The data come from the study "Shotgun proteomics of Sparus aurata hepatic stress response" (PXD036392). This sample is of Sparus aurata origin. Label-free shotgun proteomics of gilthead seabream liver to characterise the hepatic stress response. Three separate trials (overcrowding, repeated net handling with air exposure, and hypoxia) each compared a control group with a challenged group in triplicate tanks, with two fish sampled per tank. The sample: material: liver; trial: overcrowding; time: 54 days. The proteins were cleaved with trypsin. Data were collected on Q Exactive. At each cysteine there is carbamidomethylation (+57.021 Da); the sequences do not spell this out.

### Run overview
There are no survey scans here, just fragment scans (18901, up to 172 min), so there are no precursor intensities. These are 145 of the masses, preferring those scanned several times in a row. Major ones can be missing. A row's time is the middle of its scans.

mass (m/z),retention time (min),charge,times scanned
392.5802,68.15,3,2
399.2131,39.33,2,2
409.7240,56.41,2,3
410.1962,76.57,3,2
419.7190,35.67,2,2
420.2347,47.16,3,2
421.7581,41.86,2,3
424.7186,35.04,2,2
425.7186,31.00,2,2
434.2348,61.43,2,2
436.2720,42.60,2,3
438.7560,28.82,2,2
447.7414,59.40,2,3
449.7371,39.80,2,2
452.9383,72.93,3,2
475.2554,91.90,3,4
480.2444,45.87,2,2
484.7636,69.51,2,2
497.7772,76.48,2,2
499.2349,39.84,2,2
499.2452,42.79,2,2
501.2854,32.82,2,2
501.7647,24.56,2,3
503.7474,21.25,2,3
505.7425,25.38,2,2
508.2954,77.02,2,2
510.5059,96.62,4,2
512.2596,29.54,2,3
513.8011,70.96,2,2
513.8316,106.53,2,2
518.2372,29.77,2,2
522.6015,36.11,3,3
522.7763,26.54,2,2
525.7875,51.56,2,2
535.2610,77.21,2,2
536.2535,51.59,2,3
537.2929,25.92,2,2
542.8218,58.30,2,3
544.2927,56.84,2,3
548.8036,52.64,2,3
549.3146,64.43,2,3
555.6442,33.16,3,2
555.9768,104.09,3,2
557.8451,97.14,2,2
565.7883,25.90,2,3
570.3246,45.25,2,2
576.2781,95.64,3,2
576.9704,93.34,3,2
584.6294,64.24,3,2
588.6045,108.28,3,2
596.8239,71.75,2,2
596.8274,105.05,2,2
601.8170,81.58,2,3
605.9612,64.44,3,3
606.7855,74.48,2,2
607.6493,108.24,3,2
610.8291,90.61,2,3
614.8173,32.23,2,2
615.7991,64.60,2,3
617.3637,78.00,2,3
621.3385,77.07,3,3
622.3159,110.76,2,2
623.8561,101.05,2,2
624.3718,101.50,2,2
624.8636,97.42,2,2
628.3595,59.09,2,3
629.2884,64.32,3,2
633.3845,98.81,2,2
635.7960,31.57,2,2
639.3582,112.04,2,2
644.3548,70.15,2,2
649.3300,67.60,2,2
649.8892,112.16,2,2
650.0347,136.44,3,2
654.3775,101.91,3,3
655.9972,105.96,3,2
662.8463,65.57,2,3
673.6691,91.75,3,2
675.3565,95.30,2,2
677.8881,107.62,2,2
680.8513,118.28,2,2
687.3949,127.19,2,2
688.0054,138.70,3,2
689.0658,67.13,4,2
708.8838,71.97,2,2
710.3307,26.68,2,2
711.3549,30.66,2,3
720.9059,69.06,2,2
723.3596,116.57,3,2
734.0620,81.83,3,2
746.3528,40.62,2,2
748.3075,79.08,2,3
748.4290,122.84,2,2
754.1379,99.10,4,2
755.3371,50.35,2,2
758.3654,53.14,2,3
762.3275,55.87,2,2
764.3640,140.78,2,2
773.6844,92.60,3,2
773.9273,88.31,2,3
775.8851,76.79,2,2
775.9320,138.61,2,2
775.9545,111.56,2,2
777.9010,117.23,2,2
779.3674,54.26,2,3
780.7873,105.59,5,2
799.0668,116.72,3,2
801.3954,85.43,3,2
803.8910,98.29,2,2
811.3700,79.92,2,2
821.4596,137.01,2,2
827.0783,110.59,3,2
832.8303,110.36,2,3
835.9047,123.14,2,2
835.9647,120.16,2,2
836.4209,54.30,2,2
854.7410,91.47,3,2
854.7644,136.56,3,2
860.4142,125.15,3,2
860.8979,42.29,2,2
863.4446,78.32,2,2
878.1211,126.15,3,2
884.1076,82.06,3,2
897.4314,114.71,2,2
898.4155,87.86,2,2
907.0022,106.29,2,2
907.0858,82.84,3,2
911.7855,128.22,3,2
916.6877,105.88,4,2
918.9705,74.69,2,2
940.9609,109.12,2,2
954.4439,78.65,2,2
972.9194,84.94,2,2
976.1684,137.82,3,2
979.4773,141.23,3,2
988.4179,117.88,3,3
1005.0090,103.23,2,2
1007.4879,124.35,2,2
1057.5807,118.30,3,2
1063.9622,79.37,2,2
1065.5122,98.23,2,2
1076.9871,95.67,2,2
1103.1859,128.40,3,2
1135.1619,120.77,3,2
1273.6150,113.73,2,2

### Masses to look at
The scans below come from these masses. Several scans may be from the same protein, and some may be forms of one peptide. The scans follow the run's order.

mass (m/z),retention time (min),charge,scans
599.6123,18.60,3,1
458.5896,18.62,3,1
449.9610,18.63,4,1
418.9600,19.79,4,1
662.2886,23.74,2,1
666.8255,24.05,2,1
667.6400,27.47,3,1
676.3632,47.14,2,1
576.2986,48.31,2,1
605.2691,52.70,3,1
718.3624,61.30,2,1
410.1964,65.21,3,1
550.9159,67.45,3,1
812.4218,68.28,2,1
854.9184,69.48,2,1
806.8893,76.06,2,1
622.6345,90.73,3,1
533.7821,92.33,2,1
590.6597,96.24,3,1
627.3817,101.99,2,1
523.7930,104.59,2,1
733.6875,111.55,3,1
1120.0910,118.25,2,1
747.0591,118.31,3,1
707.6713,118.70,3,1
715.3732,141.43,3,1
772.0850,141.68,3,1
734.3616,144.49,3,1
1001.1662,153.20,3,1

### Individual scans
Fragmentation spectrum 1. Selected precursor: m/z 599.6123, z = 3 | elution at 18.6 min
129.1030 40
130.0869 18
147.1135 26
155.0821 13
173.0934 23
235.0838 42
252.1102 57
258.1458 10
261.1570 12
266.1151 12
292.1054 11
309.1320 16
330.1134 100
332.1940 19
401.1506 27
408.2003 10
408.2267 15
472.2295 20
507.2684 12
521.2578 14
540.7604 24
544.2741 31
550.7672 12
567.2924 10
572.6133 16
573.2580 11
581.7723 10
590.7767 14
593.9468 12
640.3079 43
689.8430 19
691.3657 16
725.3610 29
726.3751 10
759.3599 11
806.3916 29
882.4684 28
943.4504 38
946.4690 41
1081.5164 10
Matched peaks: 129.10 = y1-18, 130.09 = y1-17, 147.11 = y1, 173.09 = a2, 258.15 = y2-18, 330.11 = b3-18, 401.15 = b4-18, 472.23 = y9^2, 521.26 = y5, 540.76 = y10^2, 640.31 = y12^2, 689.84 = y13^2, 691.37 = y7, 725.36 = y14^2, 806.39 = y8, 943.45 = y9
Assignment: EAM(ox)AVAQHHDAVSGTEK 99%
From: Alpha-mannosidase (MAN2B1, A0A671TUR6)

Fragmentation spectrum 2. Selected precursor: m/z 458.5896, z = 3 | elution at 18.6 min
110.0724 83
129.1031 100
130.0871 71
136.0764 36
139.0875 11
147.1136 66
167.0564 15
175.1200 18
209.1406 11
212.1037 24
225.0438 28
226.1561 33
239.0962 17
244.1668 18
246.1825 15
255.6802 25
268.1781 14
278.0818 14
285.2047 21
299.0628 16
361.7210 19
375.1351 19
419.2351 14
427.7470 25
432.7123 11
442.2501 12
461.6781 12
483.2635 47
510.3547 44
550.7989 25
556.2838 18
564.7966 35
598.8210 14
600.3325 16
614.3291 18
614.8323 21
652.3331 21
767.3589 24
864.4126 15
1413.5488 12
Matched peaks: 129.10 = y1-18, 130.09 = y1-17, 136.08 = imm Y, 147.11 = y1, 226.16 = int. KP, 246.18 = y2, 255.68 = b4^2, 268.18 = b2-17, 285.20 = b2, 361.72 = b6^2, 419.24 = b7^2, 432.71 = y7^2, 483.26 = b8^2, 510.35 = b4, 556.28 = b9-17^2, 564.80 = b9^2, 600.33 = y10-18^2, 614.33 = b10^2, 614.83 = b10^2 13C, 652.33 = y5, 767.36 = y6, 864.41 = y7
Assignment: RKPKPDDQYVK 99%
From: Glutathione S-transferase (LOC115596412, A0A671YM61)

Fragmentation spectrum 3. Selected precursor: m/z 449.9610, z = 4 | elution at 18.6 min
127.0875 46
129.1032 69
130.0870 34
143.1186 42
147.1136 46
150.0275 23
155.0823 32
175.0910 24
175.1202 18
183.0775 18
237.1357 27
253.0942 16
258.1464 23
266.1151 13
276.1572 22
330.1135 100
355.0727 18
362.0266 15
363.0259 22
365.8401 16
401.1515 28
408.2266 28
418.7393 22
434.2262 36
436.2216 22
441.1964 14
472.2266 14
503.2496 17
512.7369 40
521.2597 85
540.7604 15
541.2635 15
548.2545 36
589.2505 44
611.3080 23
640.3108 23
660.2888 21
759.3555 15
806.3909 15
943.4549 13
Same neutral mass as scan 1, at another charge and at about the same time. The peaks in common include that scan's y1, y5, y8, y9, y9^2, y10^2 and y12^2.
Matched peaks: 129.10 = y1-18, 130.09 = y1-17, 147.11 = y1, 183.08 = b2-18, 253.09 = int. HD, 258.15 = y2-18, 276.16 = y2, 330.11 = b3-18, 401.15 = b4-18, 434.23 = y4, 472.23 = y9^2, 503.25 = y5-18, 521.26 = y5, 540.76 = y10^2, 541.26 = y10^2 13C, 640.31 = y12^2, 806.39 = y8, 943.45 = y9
Assignment: EAM(ox)AVAQHHDAVSGTEK 99%
From: Alpha-mannosidase (MAN2B1, A0A671TUR6)

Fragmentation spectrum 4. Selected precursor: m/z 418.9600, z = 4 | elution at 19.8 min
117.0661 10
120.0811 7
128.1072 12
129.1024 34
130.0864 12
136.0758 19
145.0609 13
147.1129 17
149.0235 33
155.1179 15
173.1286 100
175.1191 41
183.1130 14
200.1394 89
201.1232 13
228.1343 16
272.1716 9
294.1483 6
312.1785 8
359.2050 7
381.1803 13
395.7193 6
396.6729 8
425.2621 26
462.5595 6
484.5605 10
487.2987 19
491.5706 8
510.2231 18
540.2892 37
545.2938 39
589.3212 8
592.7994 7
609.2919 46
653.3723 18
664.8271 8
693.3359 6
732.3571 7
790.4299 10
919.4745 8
Matched peaks: 117.07 = int. SG-28, 145.06 = int. SG, 173.13 = a2, 175.12 = y1, 183.11 = b2-18, 201.12 = b2, 312.18 = y2, 395.72 = y6^2, 425.26 = y3, 462.56 = y12^3, 491.57 = y13^3, 540.29 = y4, 592.80 = y9^2, 653.37 = y5, 664.83 = y11^2, 693.34 = y12^2, 790.43 = y6, 919.47 = y7
Assignment: TVSGSGHQEHIDIHR 99%
From: Cortactin (CTTN, A0A671XRS5)

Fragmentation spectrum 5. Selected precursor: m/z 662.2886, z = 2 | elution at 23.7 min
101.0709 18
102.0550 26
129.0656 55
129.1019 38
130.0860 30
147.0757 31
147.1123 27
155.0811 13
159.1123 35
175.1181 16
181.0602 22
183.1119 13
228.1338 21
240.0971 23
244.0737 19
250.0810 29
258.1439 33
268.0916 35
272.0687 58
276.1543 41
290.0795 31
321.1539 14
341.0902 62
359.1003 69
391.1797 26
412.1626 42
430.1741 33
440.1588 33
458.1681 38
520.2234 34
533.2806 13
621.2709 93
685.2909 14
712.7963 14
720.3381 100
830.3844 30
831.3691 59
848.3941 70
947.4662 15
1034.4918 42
Matched peaks: 101.07 = imm Q, 102.06 = a1, 129.10 = y1-18, 130.09 = y1-17, 147.11 = y1, 228.13 = int. VQ, 258.14 = y2-18, 272.07 = b2-18, 276.15 = y2, 290.08 = b2, 359.10 = b3-18, 391.18 = y3, 458.17 = b4-18, 520.22 = y4, 621.27 = y5, 685.29 = b6-18, 720.34 = y6, 830.38 = y7-18, 831.37 = y7-17, 848.39 = y7, 947.47 = y8, 1034.49 = y9
Assignment: ECSVQVTEDEK 99%
From: Ubiquitin like 4A (UBL4A, A0A671V7F3)

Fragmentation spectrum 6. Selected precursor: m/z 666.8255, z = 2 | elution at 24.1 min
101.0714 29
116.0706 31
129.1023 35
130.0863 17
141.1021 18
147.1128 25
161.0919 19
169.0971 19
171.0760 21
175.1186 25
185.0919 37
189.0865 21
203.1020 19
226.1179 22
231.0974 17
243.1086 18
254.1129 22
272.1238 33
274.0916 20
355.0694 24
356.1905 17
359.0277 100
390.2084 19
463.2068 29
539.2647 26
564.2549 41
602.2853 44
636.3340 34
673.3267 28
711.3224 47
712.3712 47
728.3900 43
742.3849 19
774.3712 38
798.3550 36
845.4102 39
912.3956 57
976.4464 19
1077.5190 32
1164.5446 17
Matched peaks: 101.07 = imm Q, 129.10 = y1-18, 130.09 = y1-17, 141.10 = a2, 147.11 = y1, 169.10 = b2, 539.26 = y10^2, 636.33 = y6, 1077.52 = y10, 1164.54 = y11
Assignment: APSPSEQPASAYK 90%
From: Cytoplasmic tRNA 2-thiolation protein 2 (ctu2, A0A671WVV7)
Probable second peptide in the scan: INQMATAPDSQR, charge 2, m/z 666.32; its peaks: 175.12 = y1, 356.19 = b3, 390.21 = y3, 602.29 = y5, 673.33 = y6, 774.37 = y7, 845.41 = y8, 976.45 = y9

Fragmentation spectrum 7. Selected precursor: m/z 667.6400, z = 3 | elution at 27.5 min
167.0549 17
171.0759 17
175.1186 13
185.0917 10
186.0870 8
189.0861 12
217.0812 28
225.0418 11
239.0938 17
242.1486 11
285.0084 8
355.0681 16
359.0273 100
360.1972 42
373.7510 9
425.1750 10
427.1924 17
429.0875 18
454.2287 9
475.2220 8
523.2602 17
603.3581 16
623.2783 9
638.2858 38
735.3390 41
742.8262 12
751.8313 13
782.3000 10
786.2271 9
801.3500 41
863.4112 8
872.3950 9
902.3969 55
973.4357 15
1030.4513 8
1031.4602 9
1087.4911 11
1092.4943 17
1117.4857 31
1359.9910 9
Matched peaks: 175.12 = y1, 360.20 = y3, 523.26 = y4, 623.28 = y11^2, 638.29 = y5, 735.34 = y6, 742.83 = y13-18^2, 751.83 = y13^2, 872.40 = y7, 1087.49 = y9
Assignment: IDNGVEQSASQHPDYQGR 99%
From: Ig-like domain-containing protein (LOC115592325, A0A671XVS6)
Probable second peptide in the scan: TDSGATYYDGQR, charge 2, m/z 667.29; its peaks: 217.08 = b2, 475.22 = y4, 801.35 = y6, 902.40 = y7, 973.44 = y8, 1030.45 = y9, 1117.49 = y10

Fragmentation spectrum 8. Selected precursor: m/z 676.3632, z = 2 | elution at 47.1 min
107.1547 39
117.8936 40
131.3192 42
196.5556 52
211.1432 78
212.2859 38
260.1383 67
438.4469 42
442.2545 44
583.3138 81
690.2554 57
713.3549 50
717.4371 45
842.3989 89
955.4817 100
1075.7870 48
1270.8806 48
Matched peaks: 583.31 = y10^2, 713.35 = y6, 842.40 = y7, 955.48 = y8
Assignment: VSPLIEQVSDHK 90%
From: Protein disulfide-isomerase A5 (PDIA5, A0A671XHK1)

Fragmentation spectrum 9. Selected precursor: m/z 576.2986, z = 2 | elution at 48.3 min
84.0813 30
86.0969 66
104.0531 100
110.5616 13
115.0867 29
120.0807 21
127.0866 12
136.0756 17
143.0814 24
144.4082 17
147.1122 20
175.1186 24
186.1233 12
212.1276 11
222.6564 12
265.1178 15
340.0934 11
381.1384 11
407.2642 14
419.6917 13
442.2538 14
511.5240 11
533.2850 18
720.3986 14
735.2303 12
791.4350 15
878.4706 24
Matched peaks: 84.08 = imm K-17, 86.10 = imm L/I, 104.05 = imm M, 115.09 = a2, 120.08 = imm F, 143.08 = b2, 147.11 = y1, 407.26 = y3, 720.40 = y6, 791.44 = y7, 878.47 = y8
Assignment: AAMSAGQQFIK 99%
From: Scinderin like b (scinlb, A0A671XSL8)

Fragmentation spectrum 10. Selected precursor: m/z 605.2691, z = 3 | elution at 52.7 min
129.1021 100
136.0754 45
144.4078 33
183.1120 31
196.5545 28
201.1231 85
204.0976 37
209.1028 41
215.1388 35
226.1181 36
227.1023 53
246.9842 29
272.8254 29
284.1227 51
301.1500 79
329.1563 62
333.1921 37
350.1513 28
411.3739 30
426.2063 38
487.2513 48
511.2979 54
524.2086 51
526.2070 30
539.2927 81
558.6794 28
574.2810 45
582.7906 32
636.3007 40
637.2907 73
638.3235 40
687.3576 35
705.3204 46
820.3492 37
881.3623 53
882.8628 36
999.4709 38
Matched peaks: 129.10 = y1-18, 209.10 = b2, 487.25 = y4, 524.21 = b5, 574.28 = y5, 637.29 = b6, 705.32 = y6, 820.35 = y7, 881.36 = b8
Assignment: AHEGEIEDLDMSPENK 99%
From: Prolactin regulatory element binding (PREB, A0A671TTE9)

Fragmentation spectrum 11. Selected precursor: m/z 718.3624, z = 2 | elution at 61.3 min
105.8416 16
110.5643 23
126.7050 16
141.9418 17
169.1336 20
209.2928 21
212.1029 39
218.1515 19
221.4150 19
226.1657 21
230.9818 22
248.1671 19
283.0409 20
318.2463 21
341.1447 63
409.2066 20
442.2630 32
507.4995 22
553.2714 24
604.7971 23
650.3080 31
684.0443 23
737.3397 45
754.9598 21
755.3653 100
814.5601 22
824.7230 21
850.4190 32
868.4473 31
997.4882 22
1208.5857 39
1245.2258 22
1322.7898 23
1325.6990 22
Matched peaks: 341.14 = int. PNE, 553.27 = y4, 604.80 = y10^2, 755.37 = y6, 868.45 = y7, 997.49 = y8, 1208.59 = y10
Assignment: LNPNEITTYTNR 90%
From: Translocase of outer mitochondrial membrane 34 (tomm34, A0A671URR4)

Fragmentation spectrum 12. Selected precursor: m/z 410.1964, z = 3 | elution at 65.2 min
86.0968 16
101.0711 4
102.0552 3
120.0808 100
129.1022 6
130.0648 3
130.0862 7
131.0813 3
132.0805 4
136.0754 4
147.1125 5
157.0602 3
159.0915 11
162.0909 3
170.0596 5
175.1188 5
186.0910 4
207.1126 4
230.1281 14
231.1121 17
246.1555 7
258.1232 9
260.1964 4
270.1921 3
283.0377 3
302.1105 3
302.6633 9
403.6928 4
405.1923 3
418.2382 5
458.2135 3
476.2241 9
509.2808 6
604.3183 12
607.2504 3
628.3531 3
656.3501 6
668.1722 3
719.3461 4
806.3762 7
Matched peaks: 101.07 = a1, 120.08 = imm F, 129.10 = y1-18, 130.09 = y1-17, 147.11 = y1, 159.09 = imm W, 258.12 = b2-18, 302.11 = int. DW, 302.66 = y4^2, 403.69 = y6^2, 405.19 = b3-18, 418.24 = y3, 458.21 = int. DWR, 604.32 = y4, 607.25 = b5-18, 719.35 = y5, 806.38 = y6
Assignment: QFFSDWRDK 99%
From: Scinderin like b (scinlb, A0A671XSL8)

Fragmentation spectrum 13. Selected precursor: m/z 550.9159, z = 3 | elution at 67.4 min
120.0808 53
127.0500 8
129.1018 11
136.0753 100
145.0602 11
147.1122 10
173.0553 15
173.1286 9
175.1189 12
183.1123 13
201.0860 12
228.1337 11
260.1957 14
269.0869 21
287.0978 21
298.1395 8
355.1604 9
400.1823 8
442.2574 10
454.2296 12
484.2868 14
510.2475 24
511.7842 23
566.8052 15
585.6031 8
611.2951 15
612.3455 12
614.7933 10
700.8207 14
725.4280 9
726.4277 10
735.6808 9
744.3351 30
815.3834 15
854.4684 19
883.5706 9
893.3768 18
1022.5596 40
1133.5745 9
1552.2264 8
Matched peaks: 120.08 = imm F, 127.05 = int. SG-18, 136.08 = imm Y, 145.06 = int. SG, 173.06 = int. GD, 175.12 = y1, 201.09 = int. EA, 510.25 = y4, 611.30 = y5, 614.79 = y11^2, 700.82 = y13^2, 744.34 = y14^2, 815.38 = y7, 893.38 = b9
Assignment: YSGDRGEAGFTGFMR 99%
From: Protein disulfide-isomerase A5 (PDIA5, A0A671XHK1)

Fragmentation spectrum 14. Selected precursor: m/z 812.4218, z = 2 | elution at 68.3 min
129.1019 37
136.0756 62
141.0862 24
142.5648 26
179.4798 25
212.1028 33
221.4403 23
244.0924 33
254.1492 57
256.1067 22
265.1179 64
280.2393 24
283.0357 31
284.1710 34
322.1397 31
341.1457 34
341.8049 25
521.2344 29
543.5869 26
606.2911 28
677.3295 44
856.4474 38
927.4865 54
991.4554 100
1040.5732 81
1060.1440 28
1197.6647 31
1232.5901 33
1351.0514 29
Matched peaks: 129.10 = y1-18, 244.09 = b3, 254.15 = int. PGV, 284.17 = y2, 856.45 = y8, 927.49 = y9, 1040.57 = y10
Assignment: GADSPGVLAAVDSTVHK 90%
From: Protein disulfide-isomerase A5 (PDIA5, A0A671XHK1)
Probable second peptide in the scan: YTGAQINEAACDLAK, charge 2, m/z 812.88; its peaks: 265.12 = b2, 322.14 = b3, 521.23 = b5, 606.29 = y5, 677.33 = y6, 991.46 = y9, 1232.59 = y11

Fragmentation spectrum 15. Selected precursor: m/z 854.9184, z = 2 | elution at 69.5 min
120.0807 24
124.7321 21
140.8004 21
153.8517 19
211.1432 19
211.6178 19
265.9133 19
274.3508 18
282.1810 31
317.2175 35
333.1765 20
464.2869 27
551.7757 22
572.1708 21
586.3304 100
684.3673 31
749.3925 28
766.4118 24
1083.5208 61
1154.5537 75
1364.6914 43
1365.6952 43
Matched peaks: 211.14 = int. PI, 282.18 = int. PIA, 586.33 = y5, 749.39 = y6, 1083.52 = y9, 1154.55 = y10, 1364.69 = y12, 1365.70 = y12 13C
Assignment: QSEPIAGNYYPINSR 90%
From: Alpha-mannosidase (MAN2B1, A0A671TUR6)

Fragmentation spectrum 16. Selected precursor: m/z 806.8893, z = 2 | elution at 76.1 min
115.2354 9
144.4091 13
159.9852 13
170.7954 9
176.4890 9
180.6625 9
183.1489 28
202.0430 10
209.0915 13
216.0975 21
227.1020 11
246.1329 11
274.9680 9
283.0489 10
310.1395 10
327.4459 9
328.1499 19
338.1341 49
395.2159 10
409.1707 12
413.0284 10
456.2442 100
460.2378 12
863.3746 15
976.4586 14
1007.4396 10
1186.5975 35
Matched peaks: 209.09 = b2-18, 227.10 = b2, 310.14 = int. DPP, 328.15 = a3, 338.13 = b3-18, 409.17 = b4-18, 456.24 = y4, 863.37 = y7, 976.46 = y8, 1186.60 = y10
Assignment: EPEAPILYEDPPDK 90%
From: DNA-(apurinic or apyrimidinic site) endonuclease (APEX1, A0A671VI81)

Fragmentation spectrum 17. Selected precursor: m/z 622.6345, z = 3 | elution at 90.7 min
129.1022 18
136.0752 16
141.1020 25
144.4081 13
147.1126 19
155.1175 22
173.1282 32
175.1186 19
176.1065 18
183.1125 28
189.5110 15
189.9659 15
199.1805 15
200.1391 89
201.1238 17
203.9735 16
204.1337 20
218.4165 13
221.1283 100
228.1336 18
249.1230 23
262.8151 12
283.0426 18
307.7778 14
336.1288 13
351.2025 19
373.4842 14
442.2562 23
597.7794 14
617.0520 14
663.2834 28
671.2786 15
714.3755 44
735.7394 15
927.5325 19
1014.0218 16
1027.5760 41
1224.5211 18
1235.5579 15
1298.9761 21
Matched peaks: 129.10 = y1-18, 136.08 = imm Y, 147.11 = y1, 176.11 = y3^2, 200.14 = a2, 204.13 = y2, 228.13 = b2, 351.20 = y3, 663.28 = y11^2, 1224.52 = y10
Assignment: NISLLTGEHYEEEFGK 90%
From: glutathione transferase (gstt1b, A0A671UWT7)

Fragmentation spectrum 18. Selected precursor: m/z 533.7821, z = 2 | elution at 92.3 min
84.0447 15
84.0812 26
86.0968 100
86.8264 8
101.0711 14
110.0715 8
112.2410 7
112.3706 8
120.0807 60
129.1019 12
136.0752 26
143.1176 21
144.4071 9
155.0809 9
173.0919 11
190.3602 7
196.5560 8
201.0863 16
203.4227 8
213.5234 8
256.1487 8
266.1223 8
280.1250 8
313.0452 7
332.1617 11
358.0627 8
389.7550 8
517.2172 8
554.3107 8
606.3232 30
Matched peaks: 84.04 = imm E-18, 84.08 = imm K-17, 86.10 = imm L/I, 120.08 = imm F, 129.10 = y1-18, 173.09 = a2, 201.09 = b2, 332.16 = int. PFS, 606.32 = y6
Assignment: EAFLPFSAGK 60%
From: Cytochrome P450 2J6-like (LOC115591998, A0A671W0W8), if the peptide is right

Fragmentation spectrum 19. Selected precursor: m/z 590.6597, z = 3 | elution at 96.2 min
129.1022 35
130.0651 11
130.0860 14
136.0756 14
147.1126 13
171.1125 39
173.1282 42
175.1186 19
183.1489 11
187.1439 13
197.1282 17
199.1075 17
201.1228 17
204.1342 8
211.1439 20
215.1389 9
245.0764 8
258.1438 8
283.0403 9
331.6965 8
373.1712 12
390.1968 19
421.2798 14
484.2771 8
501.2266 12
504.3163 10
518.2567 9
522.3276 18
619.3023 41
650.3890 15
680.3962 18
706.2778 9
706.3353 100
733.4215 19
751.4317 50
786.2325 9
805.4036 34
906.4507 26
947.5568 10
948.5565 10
Matched peaks: 129.10 = y1-18, 130.09 = y1-17, 147.11 = y1, 171.11 = a2, 173.13 = int. TV-28, 183.15 = int. PL-28, 187.14 = int. LT-28, 197.13 = int. LT-18, 199.11 = b2, 201.12 = int. TV, 211.14 = int. PL, 215.14 = int. LT, 258.14 = y2-18, 373.17 = y3-17, 390.20 = y3, 421.28 = int. PPLL, 501.23 = y4-17, 504.32 = b5-18, 518.26 = y4, 522.33 = b5, 619.30 = y5, 680.40 = b7, 706.34 = y6, 733.42 = b8-18, 751.43 = b8, 805.40 = y7, 906.45 = y8, 947.56 = b10-18, 948.56 = b10-18 13C
Assignment: TPPLLTGALTVSTQNEK 99%
From: Ependymin-1-like (LOC115588969, A0A671XUL0)

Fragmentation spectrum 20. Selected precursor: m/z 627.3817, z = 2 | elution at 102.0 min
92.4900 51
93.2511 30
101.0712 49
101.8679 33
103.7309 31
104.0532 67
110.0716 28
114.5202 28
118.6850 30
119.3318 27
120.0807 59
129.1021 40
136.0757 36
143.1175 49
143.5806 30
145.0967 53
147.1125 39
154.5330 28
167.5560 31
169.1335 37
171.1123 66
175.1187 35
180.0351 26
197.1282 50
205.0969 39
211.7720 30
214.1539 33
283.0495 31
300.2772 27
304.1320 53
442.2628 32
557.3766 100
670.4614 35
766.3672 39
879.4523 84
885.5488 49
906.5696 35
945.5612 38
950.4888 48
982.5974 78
Matched peaks: none made
Assignment: unidentified

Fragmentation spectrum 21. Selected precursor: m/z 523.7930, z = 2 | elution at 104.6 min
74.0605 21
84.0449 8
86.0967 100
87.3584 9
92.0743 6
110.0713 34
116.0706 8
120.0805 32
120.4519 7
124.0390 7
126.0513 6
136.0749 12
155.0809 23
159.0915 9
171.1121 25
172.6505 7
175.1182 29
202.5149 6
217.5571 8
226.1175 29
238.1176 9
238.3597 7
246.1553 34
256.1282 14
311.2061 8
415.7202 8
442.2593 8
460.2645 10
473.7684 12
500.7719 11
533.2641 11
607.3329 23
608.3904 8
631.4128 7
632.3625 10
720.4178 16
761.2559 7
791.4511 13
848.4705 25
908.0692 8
Matched peaks: 74.06 = a1, 86.10 = imm L/I, 120.08 = imm F, 155.08 = int. PG, 159.09 = imm W, 171.11 = a2, 175.12 = y1, 226.12 = int. PGA, 238.12 = b3-18, 256.13 = b3, 460.26 = y3, 607.33 = y4, 720.42 = y5, 791.45 = y6, 848.47 = y7
Assignment: TPGALFVWR 99%
From: Scinderin like b (scinlb, A0A671XSL8)

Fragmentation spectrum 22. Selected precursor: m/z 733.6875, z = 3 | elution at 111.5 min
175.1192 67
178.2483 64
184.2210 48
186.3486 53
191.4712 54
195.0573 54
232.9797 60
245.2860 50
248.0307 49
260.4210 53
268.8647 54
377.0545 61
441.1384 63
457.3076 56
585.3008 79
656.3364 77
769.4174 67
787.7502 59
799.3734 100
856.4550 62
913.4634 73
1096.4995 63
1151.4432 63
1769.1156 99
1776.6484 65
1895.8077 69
Matched peaks: 175.12 = y1, 585.30 = b5, 656.34 = b6, 769.42 = b7, 799.37 = y6, 856.46 = b8, 913.46 = b9
Assignment: RDELAAISGPNEFAEFYNR 90%
From: Splicing factor 3a, subunit 3 (SF3A3, A0A671W3R5)

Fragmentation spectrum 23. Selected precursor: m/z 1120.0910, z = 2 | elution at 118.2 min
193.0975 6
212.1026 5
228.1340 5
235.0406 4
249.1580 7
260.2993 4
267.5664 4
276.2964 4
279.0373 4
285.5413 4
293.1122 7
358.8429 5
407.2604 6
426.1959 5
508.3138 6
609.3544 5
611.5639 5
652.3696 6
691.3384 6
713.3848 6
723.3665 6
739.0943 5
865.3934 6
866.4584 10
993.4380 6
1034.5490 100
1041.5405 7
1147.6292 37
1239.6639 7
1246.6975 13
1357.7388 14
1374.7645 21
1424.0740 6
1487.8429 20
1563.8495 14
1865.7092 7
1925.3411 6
Matched peaks: 193.10 = a2, 228.13 = int. QV, 407.26 = y3, 426.20 = int. PAGAE, 508.31 = y4, 609.35 = y5, 865.39 = b8, 866.46 = y8, 1034.55 = y10, 1147.63 = y11, 1246.70 = y12, 1357.74 = y13-17, 1374.76 = y13, 1487.84 = y14
Assignment: GYSNTTQIQVLPAGAETTLFK 90%
From: Scinderin like b (scinlb, A0A671XSL8)

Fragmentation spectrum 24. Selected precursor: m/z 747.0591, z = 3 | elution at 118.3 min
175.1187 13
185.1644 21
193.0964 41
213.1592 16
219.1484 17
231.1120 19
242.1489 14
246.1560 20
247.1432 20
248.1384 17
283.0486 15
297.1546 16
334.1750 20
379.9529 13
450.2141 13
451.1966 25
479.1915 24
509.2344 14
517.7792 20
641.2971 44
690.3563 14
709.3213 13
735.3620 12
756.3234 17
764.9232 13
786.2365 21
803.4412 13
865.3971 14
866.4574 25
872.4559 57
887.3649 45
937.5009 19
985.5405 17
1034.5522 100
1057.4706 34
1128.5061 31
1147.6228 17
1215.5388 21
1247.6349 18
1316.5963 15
Same neutral mass as scan 23, in a different charge state and at about the same time. Shared peaks include scan 23's b8, y8, y10 and y11.
Matched peaks: 193.10 = a2, 297.15 = int. PAGA, 517.78 = y10^2, 865.40 = b8, 866.46 = y8, 937.50 = y9, 1034.55 = y10, 1147.62 = y11
Assignment: GYSNTTQIQVLPAGAETTLFK 90%
From: Scinderin like b (scinlb, A0A671XSL8)
Probable second peptide in the scan: QFGYIVLTTSAGIMDHEEAR, charge 3, m/z 746.70; its peaks: 175.12 = y1, 246.16 = y2, 641.30 = y5, 756.32 = y6, 887.36 = y7, 1057.47 = y9, 1128.51 = y10, 1215.54 = y11

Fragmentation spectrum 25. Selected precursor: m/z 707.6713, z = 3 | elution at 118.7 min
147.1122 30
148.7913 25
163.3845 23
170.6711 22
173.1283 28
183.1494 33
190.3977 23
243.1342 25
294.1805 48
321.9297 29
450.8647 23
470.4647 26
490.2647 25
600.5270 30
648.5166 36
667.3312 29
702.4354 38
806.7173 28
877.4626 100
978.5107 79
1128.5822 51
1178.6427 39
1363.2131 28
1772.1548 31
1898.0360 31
Matched peaks: 147.11 = y1, 667.33 = y5, 877.46 = y7, 978.51 = y8
Assignment: NSYYGAESASITPLEDLYK 90%
From: Rab GDP dissociation inhibitor (GDI2, A0A671WSN2)

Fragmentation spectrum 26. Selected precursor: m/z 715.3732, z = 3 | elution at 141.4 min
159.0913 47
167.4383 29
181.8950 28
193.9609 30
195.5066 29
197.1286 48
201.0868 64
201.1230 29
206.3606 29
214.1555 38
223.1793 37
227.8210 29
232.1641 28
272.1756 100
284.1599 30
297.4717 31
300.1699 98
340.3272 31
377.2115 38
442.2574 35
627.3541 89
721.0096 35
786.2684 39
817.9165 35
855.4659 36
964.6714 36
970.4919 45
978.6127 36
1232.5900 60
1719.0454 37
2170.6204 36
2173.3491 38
Matched peaks: 159.09 = imm W, 272.18 = a2, 300.17 = b2, 377.21 = y3, 627.35 = y5, 855.47 = y7, 970.49 = y8, 1232.59 = y10
Assignment: WLLTVAEVDFDEVHLTTR 90%
From: Glutathione S-transferase (LOC115596412, A0A671YM61)

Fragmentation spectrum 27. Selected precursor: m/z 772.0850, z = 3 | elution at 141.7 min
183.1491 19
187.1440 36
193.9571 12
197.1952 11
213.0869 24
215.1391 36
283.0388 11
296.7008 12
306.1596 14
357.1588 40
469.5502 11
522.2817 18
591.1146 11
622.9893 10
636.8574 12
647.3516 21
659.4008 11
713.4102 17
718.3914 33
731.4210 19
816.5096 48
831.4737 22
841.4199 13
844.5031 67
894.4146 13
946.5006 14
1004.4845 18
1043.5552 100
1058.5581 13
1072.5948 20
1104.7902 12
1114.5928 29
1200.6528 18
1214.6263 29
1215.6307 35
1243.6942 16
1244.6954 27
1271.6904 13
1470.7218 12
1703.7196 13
Matched peaks: 187.14 = int. TL-28, 213.09 = int. PD, 215.14 = int. TL, 306.16 = y2, 357.16 = int. PMQ, 522.28 = y9^2, 647.35 = y5, 713.41 = b7-18, 718.39 = y6, 731.42 = b7, 816.51 = a8, 831.47 = y7, 844.50 = b8, 946.50 = y8, 1043.56 = y9, 1072.59 = b10, 1114.59 = y10, 1200.65 = b11, 1243.69 = a12, 1271.69 = b12
Assignment: RFVGLGTLPMQAPDLAVLEMR 99%
From: 2-amino-3-carboxymuconate-6-semialdehyde decarboxylase (ACMSD, A0A671VSR5)

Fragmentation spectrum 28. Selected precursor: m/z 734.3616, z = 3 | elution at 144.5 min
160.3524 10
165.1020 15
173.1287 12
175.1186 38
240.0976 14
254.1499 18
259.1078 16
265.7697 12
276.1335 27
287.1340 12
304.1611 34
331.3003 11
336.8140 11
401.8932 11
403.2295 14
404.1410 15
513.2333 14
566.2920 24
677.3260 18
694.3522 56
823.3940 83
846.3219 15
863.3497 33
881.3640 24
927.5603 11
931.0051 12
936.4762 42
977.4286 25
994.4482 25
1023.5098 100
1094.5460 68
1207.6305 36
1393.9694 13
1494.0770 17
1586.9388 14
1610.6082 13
Matched peaks: 175.12 = y1, 259.11 = b2-17, 276.13 = b2, 287.13 = y2-17, 304.16 = y2, 403.23 = y3, 404.14 = int. SNSD, 566.29 = y4, 677.33 = y5-17, 694.35 = y5, 823.39 = y6, 863.35 = b8-18, 881.36 = b8, 936.48 = y7, 977.43 = b9-17, 994.45 = b9, 1023.51 = y8, 1094.55 = y9, 1207.63 = y10
Assignment: FQTSNSDTILASLEQYVER 99%
From: Endoplasmin (HSP90B1, A0A671XH81)

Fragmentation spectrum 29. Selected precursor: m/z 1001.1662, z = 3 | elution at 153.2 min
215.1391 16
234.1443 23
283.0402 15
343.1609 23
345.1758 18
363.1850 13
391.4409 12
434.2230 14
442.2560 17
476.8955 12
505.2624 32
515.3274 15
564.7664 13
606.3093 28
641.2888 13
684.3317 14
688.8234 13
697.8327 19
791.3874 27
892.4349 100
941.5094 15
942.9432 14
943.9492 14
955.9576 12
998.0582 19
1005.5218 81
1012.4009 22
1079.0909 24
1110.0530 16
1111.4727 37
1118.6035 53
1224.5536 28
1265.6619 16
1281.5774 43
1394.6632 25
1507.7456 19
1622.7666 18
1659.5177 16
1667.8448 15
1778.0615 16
Matched peaks: 215.14 = a2, 234.14 = y2, 343.16 = int. LDN, 345.18 = y3-18, 363.19 = y3, 434.22 = y4, 505.26 = y5, 606.31 = y6, 641.29 = b11^2, 688.82 = b12-18^2, 697.83 = b12^2, 791.39 = y8, 892.43 = y9, 1005.52 = y10, 1012.40 = b8, 1111.47 = b9, 1118.60 = y11, 1224.55 = b10, 1265.66 = y12, 1281.58 = b11, 1394.66 = b12, 1507.75 = b13, 1622.77 = b14
Assignment: ELEDICHDVLGLLDNFLITNATAAESK 99%
From: Tyrosine 3-monooxygenase/tryptophan 5-monooxygenase activation protein beta (YWHAB, A0A671XKB9)

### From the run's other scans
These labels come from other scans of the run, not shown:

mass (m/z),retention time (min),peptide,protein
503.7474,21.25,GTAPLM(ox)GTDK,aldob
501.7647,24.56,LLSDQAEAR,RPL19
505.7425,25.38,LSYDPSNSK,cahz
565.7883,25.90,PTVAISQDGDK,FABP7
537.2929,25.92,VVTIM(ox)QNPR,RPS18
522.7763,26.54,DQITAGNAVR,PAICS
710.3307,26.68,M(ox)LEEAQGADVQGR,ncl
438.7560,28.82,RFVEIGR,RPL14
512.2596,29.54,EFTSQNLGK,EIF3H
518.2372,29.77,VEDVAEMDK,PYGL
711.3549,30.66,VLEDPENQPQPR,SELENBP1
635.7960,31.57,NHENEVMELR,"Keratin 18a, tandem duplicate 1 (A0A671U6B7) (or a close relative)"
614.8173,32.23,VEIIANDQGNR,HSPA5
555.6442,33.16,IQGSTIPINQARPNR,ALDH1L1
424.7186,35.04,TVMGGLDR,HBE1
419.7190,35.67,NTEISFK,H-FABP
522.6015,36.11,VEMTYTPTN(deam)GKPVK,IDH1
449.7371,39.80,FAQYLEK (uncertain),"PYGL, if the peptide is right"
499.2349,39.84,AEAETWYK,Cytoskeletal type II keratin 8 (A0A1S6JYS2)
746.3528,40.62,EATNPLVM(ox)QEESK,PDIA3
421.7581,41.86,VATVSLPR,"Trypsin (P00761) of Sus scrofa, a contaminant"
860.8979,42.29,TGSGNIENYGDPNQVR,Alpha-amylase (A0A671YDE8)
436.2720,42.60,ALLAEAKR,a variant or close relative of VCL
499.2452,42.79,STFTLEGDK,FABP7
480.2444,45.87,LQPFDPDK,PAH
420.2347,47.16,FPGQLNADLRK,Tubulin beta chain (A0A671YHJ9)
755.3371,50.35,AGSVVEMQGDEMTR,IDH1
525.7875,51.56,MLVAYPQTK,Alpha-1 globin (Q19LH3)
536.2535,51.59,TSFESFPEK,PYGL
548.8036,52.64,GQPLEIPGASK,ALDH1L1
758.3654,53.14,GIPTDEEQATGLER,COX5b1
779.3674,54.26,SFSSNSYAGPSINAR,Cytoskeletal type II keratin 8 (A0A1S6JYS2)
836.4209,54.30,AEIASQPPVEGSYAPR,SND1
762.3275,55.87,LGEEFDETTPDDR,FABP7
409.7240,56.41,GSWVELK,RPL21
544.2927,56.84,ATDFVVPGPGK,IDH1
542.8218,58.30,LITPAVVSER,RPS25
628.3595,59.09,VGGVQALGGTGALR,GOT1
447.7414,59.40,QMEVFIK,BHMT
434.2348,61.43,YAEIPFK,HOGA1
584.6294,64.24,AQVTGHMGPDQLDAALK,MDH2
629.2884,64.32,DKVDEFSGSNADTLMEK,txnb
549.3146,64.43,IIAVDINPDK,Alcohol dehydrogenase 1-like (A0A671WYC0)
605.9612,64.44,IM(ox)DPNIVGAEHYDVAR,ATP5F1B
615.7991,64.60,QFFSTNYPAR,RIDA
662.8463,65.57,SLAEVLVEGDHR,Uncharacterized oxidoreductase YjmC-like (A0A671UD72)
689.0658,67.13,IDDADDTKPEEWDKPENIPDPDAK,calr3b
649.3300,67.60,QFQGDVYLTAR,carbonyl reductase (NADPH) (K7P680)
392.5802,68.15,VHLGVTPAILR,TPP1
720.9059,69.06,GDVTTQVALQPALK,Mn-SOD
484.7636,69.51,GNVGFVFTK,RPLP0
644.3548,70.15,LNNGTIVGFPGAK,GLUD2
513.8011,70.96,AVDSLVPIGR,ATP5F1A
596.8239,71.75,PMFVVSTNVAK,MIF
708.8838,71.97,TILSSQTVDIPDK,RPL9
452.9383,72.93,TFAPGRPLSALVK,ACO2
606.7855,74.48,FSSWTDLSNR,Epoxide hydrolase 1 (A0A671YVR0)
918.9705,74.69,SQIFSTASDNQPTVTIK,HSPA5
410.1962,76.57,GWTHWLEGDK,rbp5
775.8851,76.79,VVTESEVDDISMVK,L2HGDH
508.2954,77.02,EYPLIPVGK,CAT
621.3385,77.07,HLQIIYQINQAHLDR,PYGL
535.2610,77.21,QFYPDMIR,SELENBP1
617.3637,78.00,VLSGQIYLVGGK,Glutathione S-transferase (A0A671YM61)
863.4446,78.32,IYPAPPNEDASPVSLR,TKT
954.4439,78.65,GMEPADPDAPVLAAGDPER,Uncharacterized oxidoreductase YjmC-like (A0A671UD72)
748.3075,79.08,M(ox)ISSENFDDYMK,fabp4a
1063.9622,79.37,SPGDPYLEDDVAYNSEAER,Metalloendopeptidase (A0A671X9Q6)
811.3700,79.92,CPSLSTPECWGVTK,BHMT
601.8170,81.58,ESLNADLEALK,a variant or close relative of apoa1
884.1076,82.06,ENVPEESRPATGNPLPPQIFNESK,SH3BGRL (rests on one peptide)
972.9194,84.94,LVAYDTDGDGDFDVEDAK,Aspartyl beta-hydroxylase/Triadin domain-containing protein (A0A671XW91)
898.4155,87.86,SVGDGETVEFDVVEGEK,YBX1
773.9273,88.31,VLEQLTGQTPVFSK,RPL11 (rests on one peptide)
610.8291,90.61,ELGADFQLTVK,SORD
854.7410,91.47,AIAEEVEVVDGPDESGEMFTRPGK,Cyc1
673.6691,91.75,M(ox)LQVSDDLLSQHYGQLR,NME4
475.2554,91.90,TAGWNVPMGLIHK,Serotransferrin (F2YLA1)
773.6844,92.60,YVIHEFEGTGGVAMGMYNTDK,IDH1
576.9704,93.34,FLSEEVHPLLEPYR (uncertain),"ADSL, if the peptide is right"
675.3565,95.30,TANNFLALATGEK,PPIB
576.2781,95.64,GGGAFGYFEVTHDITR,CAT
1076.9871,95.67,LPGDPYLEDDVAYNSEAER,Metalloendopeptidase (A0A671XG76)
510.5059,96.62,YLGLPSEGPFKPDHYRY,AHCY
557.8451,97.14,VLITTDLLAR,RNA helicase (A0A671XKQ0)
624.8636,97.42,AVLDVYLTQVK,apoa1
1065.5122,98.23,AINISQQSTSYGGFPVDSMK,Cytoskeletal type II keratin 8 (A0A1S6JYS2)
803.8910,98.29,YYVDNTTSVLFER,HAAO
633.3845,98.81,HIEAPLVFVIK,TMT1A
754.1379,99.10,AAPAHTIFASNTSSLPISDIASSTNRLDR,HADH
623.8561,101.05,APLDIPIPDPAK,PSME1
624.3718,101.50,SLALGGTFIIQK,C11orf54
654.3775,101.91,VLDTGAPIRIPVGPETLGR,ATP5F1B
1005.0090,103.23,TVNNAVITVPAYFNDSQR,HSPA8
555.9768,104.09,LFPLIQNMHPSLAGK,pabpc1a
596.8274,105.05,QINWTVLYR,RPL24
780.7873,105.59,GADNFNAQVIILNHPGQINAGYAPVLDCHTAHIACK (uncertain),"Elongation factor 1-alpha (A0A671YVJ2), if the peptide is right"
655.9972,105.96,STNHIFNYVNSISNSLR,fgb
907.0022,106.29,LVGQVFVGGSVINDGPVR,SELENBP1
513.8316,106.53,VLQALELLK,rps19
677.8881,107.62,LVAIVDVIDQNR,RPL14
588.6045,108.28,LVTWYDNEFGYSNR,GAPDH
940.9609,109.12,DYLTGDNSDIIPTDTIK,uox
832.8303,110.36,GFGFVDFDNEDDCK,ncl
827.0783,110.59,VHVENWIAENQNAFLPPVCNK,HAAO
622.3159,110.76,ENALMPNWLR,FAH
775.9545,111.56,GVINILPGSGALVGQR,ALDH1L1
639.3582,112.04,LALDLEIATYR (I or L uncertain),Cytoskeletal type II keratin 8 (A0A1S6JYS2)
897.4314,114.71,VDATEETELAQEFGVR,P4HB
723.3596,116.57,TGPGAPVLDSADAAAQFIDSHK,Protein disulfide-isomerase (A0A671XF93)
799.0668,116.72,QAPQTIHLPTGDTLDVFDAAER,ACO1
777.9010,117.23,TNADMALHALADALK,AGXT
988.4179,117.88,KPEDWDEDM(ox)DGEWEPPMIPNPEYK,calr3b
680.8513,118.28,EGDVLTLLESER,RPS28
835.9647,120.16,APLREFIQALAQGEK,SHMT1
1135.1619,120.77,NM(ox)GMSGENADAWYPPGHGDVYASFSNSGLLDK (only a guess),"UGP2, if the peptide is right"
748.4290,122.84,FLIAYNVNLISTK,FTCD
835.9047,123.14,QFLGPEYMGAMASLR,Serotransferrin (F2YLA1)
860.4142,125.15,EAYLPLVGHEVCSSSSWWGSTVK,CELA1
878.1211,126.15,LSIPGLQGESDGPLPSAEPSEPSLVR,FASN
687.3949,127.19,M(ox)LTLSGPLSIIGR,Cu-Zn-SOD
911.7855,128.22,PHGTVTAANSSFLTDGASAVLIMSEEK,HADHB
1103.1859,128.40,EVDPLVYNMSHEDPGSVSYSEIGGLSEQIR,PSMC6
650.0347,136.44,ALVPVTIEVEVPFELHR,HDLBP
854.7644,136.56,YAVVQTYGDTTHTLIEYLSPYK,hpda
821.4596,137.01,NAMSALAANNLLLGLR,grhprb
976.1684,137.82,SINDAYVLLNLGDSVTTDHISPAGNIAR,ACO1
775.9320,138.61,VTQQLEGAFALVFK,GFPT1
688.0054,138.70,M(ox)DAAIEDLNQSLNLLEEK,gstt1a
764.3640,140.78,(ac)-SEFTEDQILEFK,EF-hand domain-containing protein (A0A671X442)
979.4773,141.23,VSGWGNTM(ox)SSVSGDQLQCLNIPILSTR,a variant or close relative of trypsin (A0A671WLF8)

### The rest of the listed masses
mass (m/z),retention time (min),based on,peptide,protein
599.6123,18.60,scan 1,EAM(ox)AVAQHHDAVSGTEK,MAN2B1
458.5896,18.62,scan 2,RKPKPDDQYVK,Glutathione S-transferase (A0A671YM61)
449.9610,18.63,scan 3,EAM(ox)AVAQHHDAVSGTEK,MAN2B1
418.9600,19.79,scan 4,TVSGSGHQEHIDIHR,CTTN
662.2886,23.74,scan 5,ECSVQVTEDEK,UBL4A
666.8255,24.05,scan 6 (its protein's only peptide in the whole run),APSPSEQPASAYK,ctu2 (rests on one peptide)
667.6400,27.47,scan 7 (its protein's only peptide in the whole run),IDNGVEQSASQHPDYQGR,Ig-like domain-containing protein (A0A671XVS6) (rests on one peptide)
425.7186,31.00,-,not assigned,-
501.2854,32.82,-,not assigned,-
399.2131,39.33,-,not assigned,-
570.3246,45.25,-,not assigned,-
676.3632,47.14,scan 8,VSPLIEQVSDHK,PDIA5
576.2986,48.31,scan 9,AAMSAGQQFIK,scinlb
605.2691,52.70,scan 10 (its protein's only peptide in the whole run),AHEGEIEDLDMSPENK,PREB (rests on one peptide)
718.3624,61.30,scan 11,LNPNEITTYTNR,tomm34
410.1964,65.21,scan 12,QFFSDWRDK,scinlb
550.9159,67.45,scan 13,YSGDRGEAGFTGFMR,PDIA5
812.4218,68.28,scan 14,GADSPGVLAAVDSTVHK,PDIA5
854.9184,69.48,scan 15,QSEPIAGNYYPINSR,MAN2B1
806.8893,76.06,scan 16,EPEAPILYEDPPDK,APEX1
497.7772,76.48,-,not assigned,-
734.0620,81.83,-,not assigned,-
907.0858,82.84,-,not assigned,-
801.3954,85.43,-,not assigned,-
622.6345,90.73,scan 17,NISLLTGEHYEEEFGK,gstt1b
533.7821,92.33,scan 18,EAFLPFSAGK (uncertain),"Cytochrome P450 2J6-like (A0A671W0W8), if the peptide is right"
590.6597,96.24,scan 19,TPPLLTGALTVSTQNEK,Ependymin-1-like (A0A671XUL0)
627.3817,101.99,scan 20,not assigned,-
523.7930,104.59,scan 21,TPGALFVWR,scinlb
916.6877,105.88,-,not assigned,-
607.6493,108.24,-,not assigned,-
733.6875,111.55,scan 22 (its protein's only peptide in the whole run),RDELAAISGPNEFAEFYNR,SF3A3 (rests on one peptide)
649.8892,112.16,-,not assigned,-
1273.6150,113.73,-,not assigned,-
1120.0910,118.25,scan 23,GYSNTTQIQVLPAGAETTLFK,scinlb
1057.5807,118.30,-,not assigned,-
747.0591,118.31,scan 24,GYSNTTQIQVLPAGAETTLFK,scinlb
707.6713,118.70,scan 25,NSYYGAESASITPLEDLYK,GDI2
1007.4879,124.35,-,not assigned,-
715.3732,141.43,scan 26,WLLTVAEVDFDEVHLTTR,Glutathione S-transferase (A0A671YM61)
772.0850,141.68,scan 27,RFVGLGTLPMQAPDLAVLEMR,ACMSD
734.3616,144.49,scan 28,FQTSNSDTILASLEQYVER,HSP90B1
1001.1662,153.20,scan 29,ELEDICHDVLGLLDNFLITNATAAESK,YWHAB

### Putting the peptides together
- Scans 1, 3 and 15: 2 peptides of Alpha-mannosidase (MAN2B1, A0A671TUR6). These scans cover residues 422-438 and 751-765 of its 989 residues.
- Scans 2 and 26: 2 peptides of Glutathione S-transferase (LOC115596412, A0A671YM61). These scans cover residues 95-112 and 274-284 of its 297 residues.
- Scans 8, 13 and 14: 3 peptides of Protein disulfide-isomerase A5 (PDIA5, A0A671XHK1). These scans cover residues 59-70, 358-374 and 522-536 of its 553 residues.
- Scans 9, 12, 21, 23 and 24: 4 peptides of Scinderin like b (scinlb, A0A671XSL8). These scans cover residues 328-338, 341-370 and 569-577 of its 747 residues.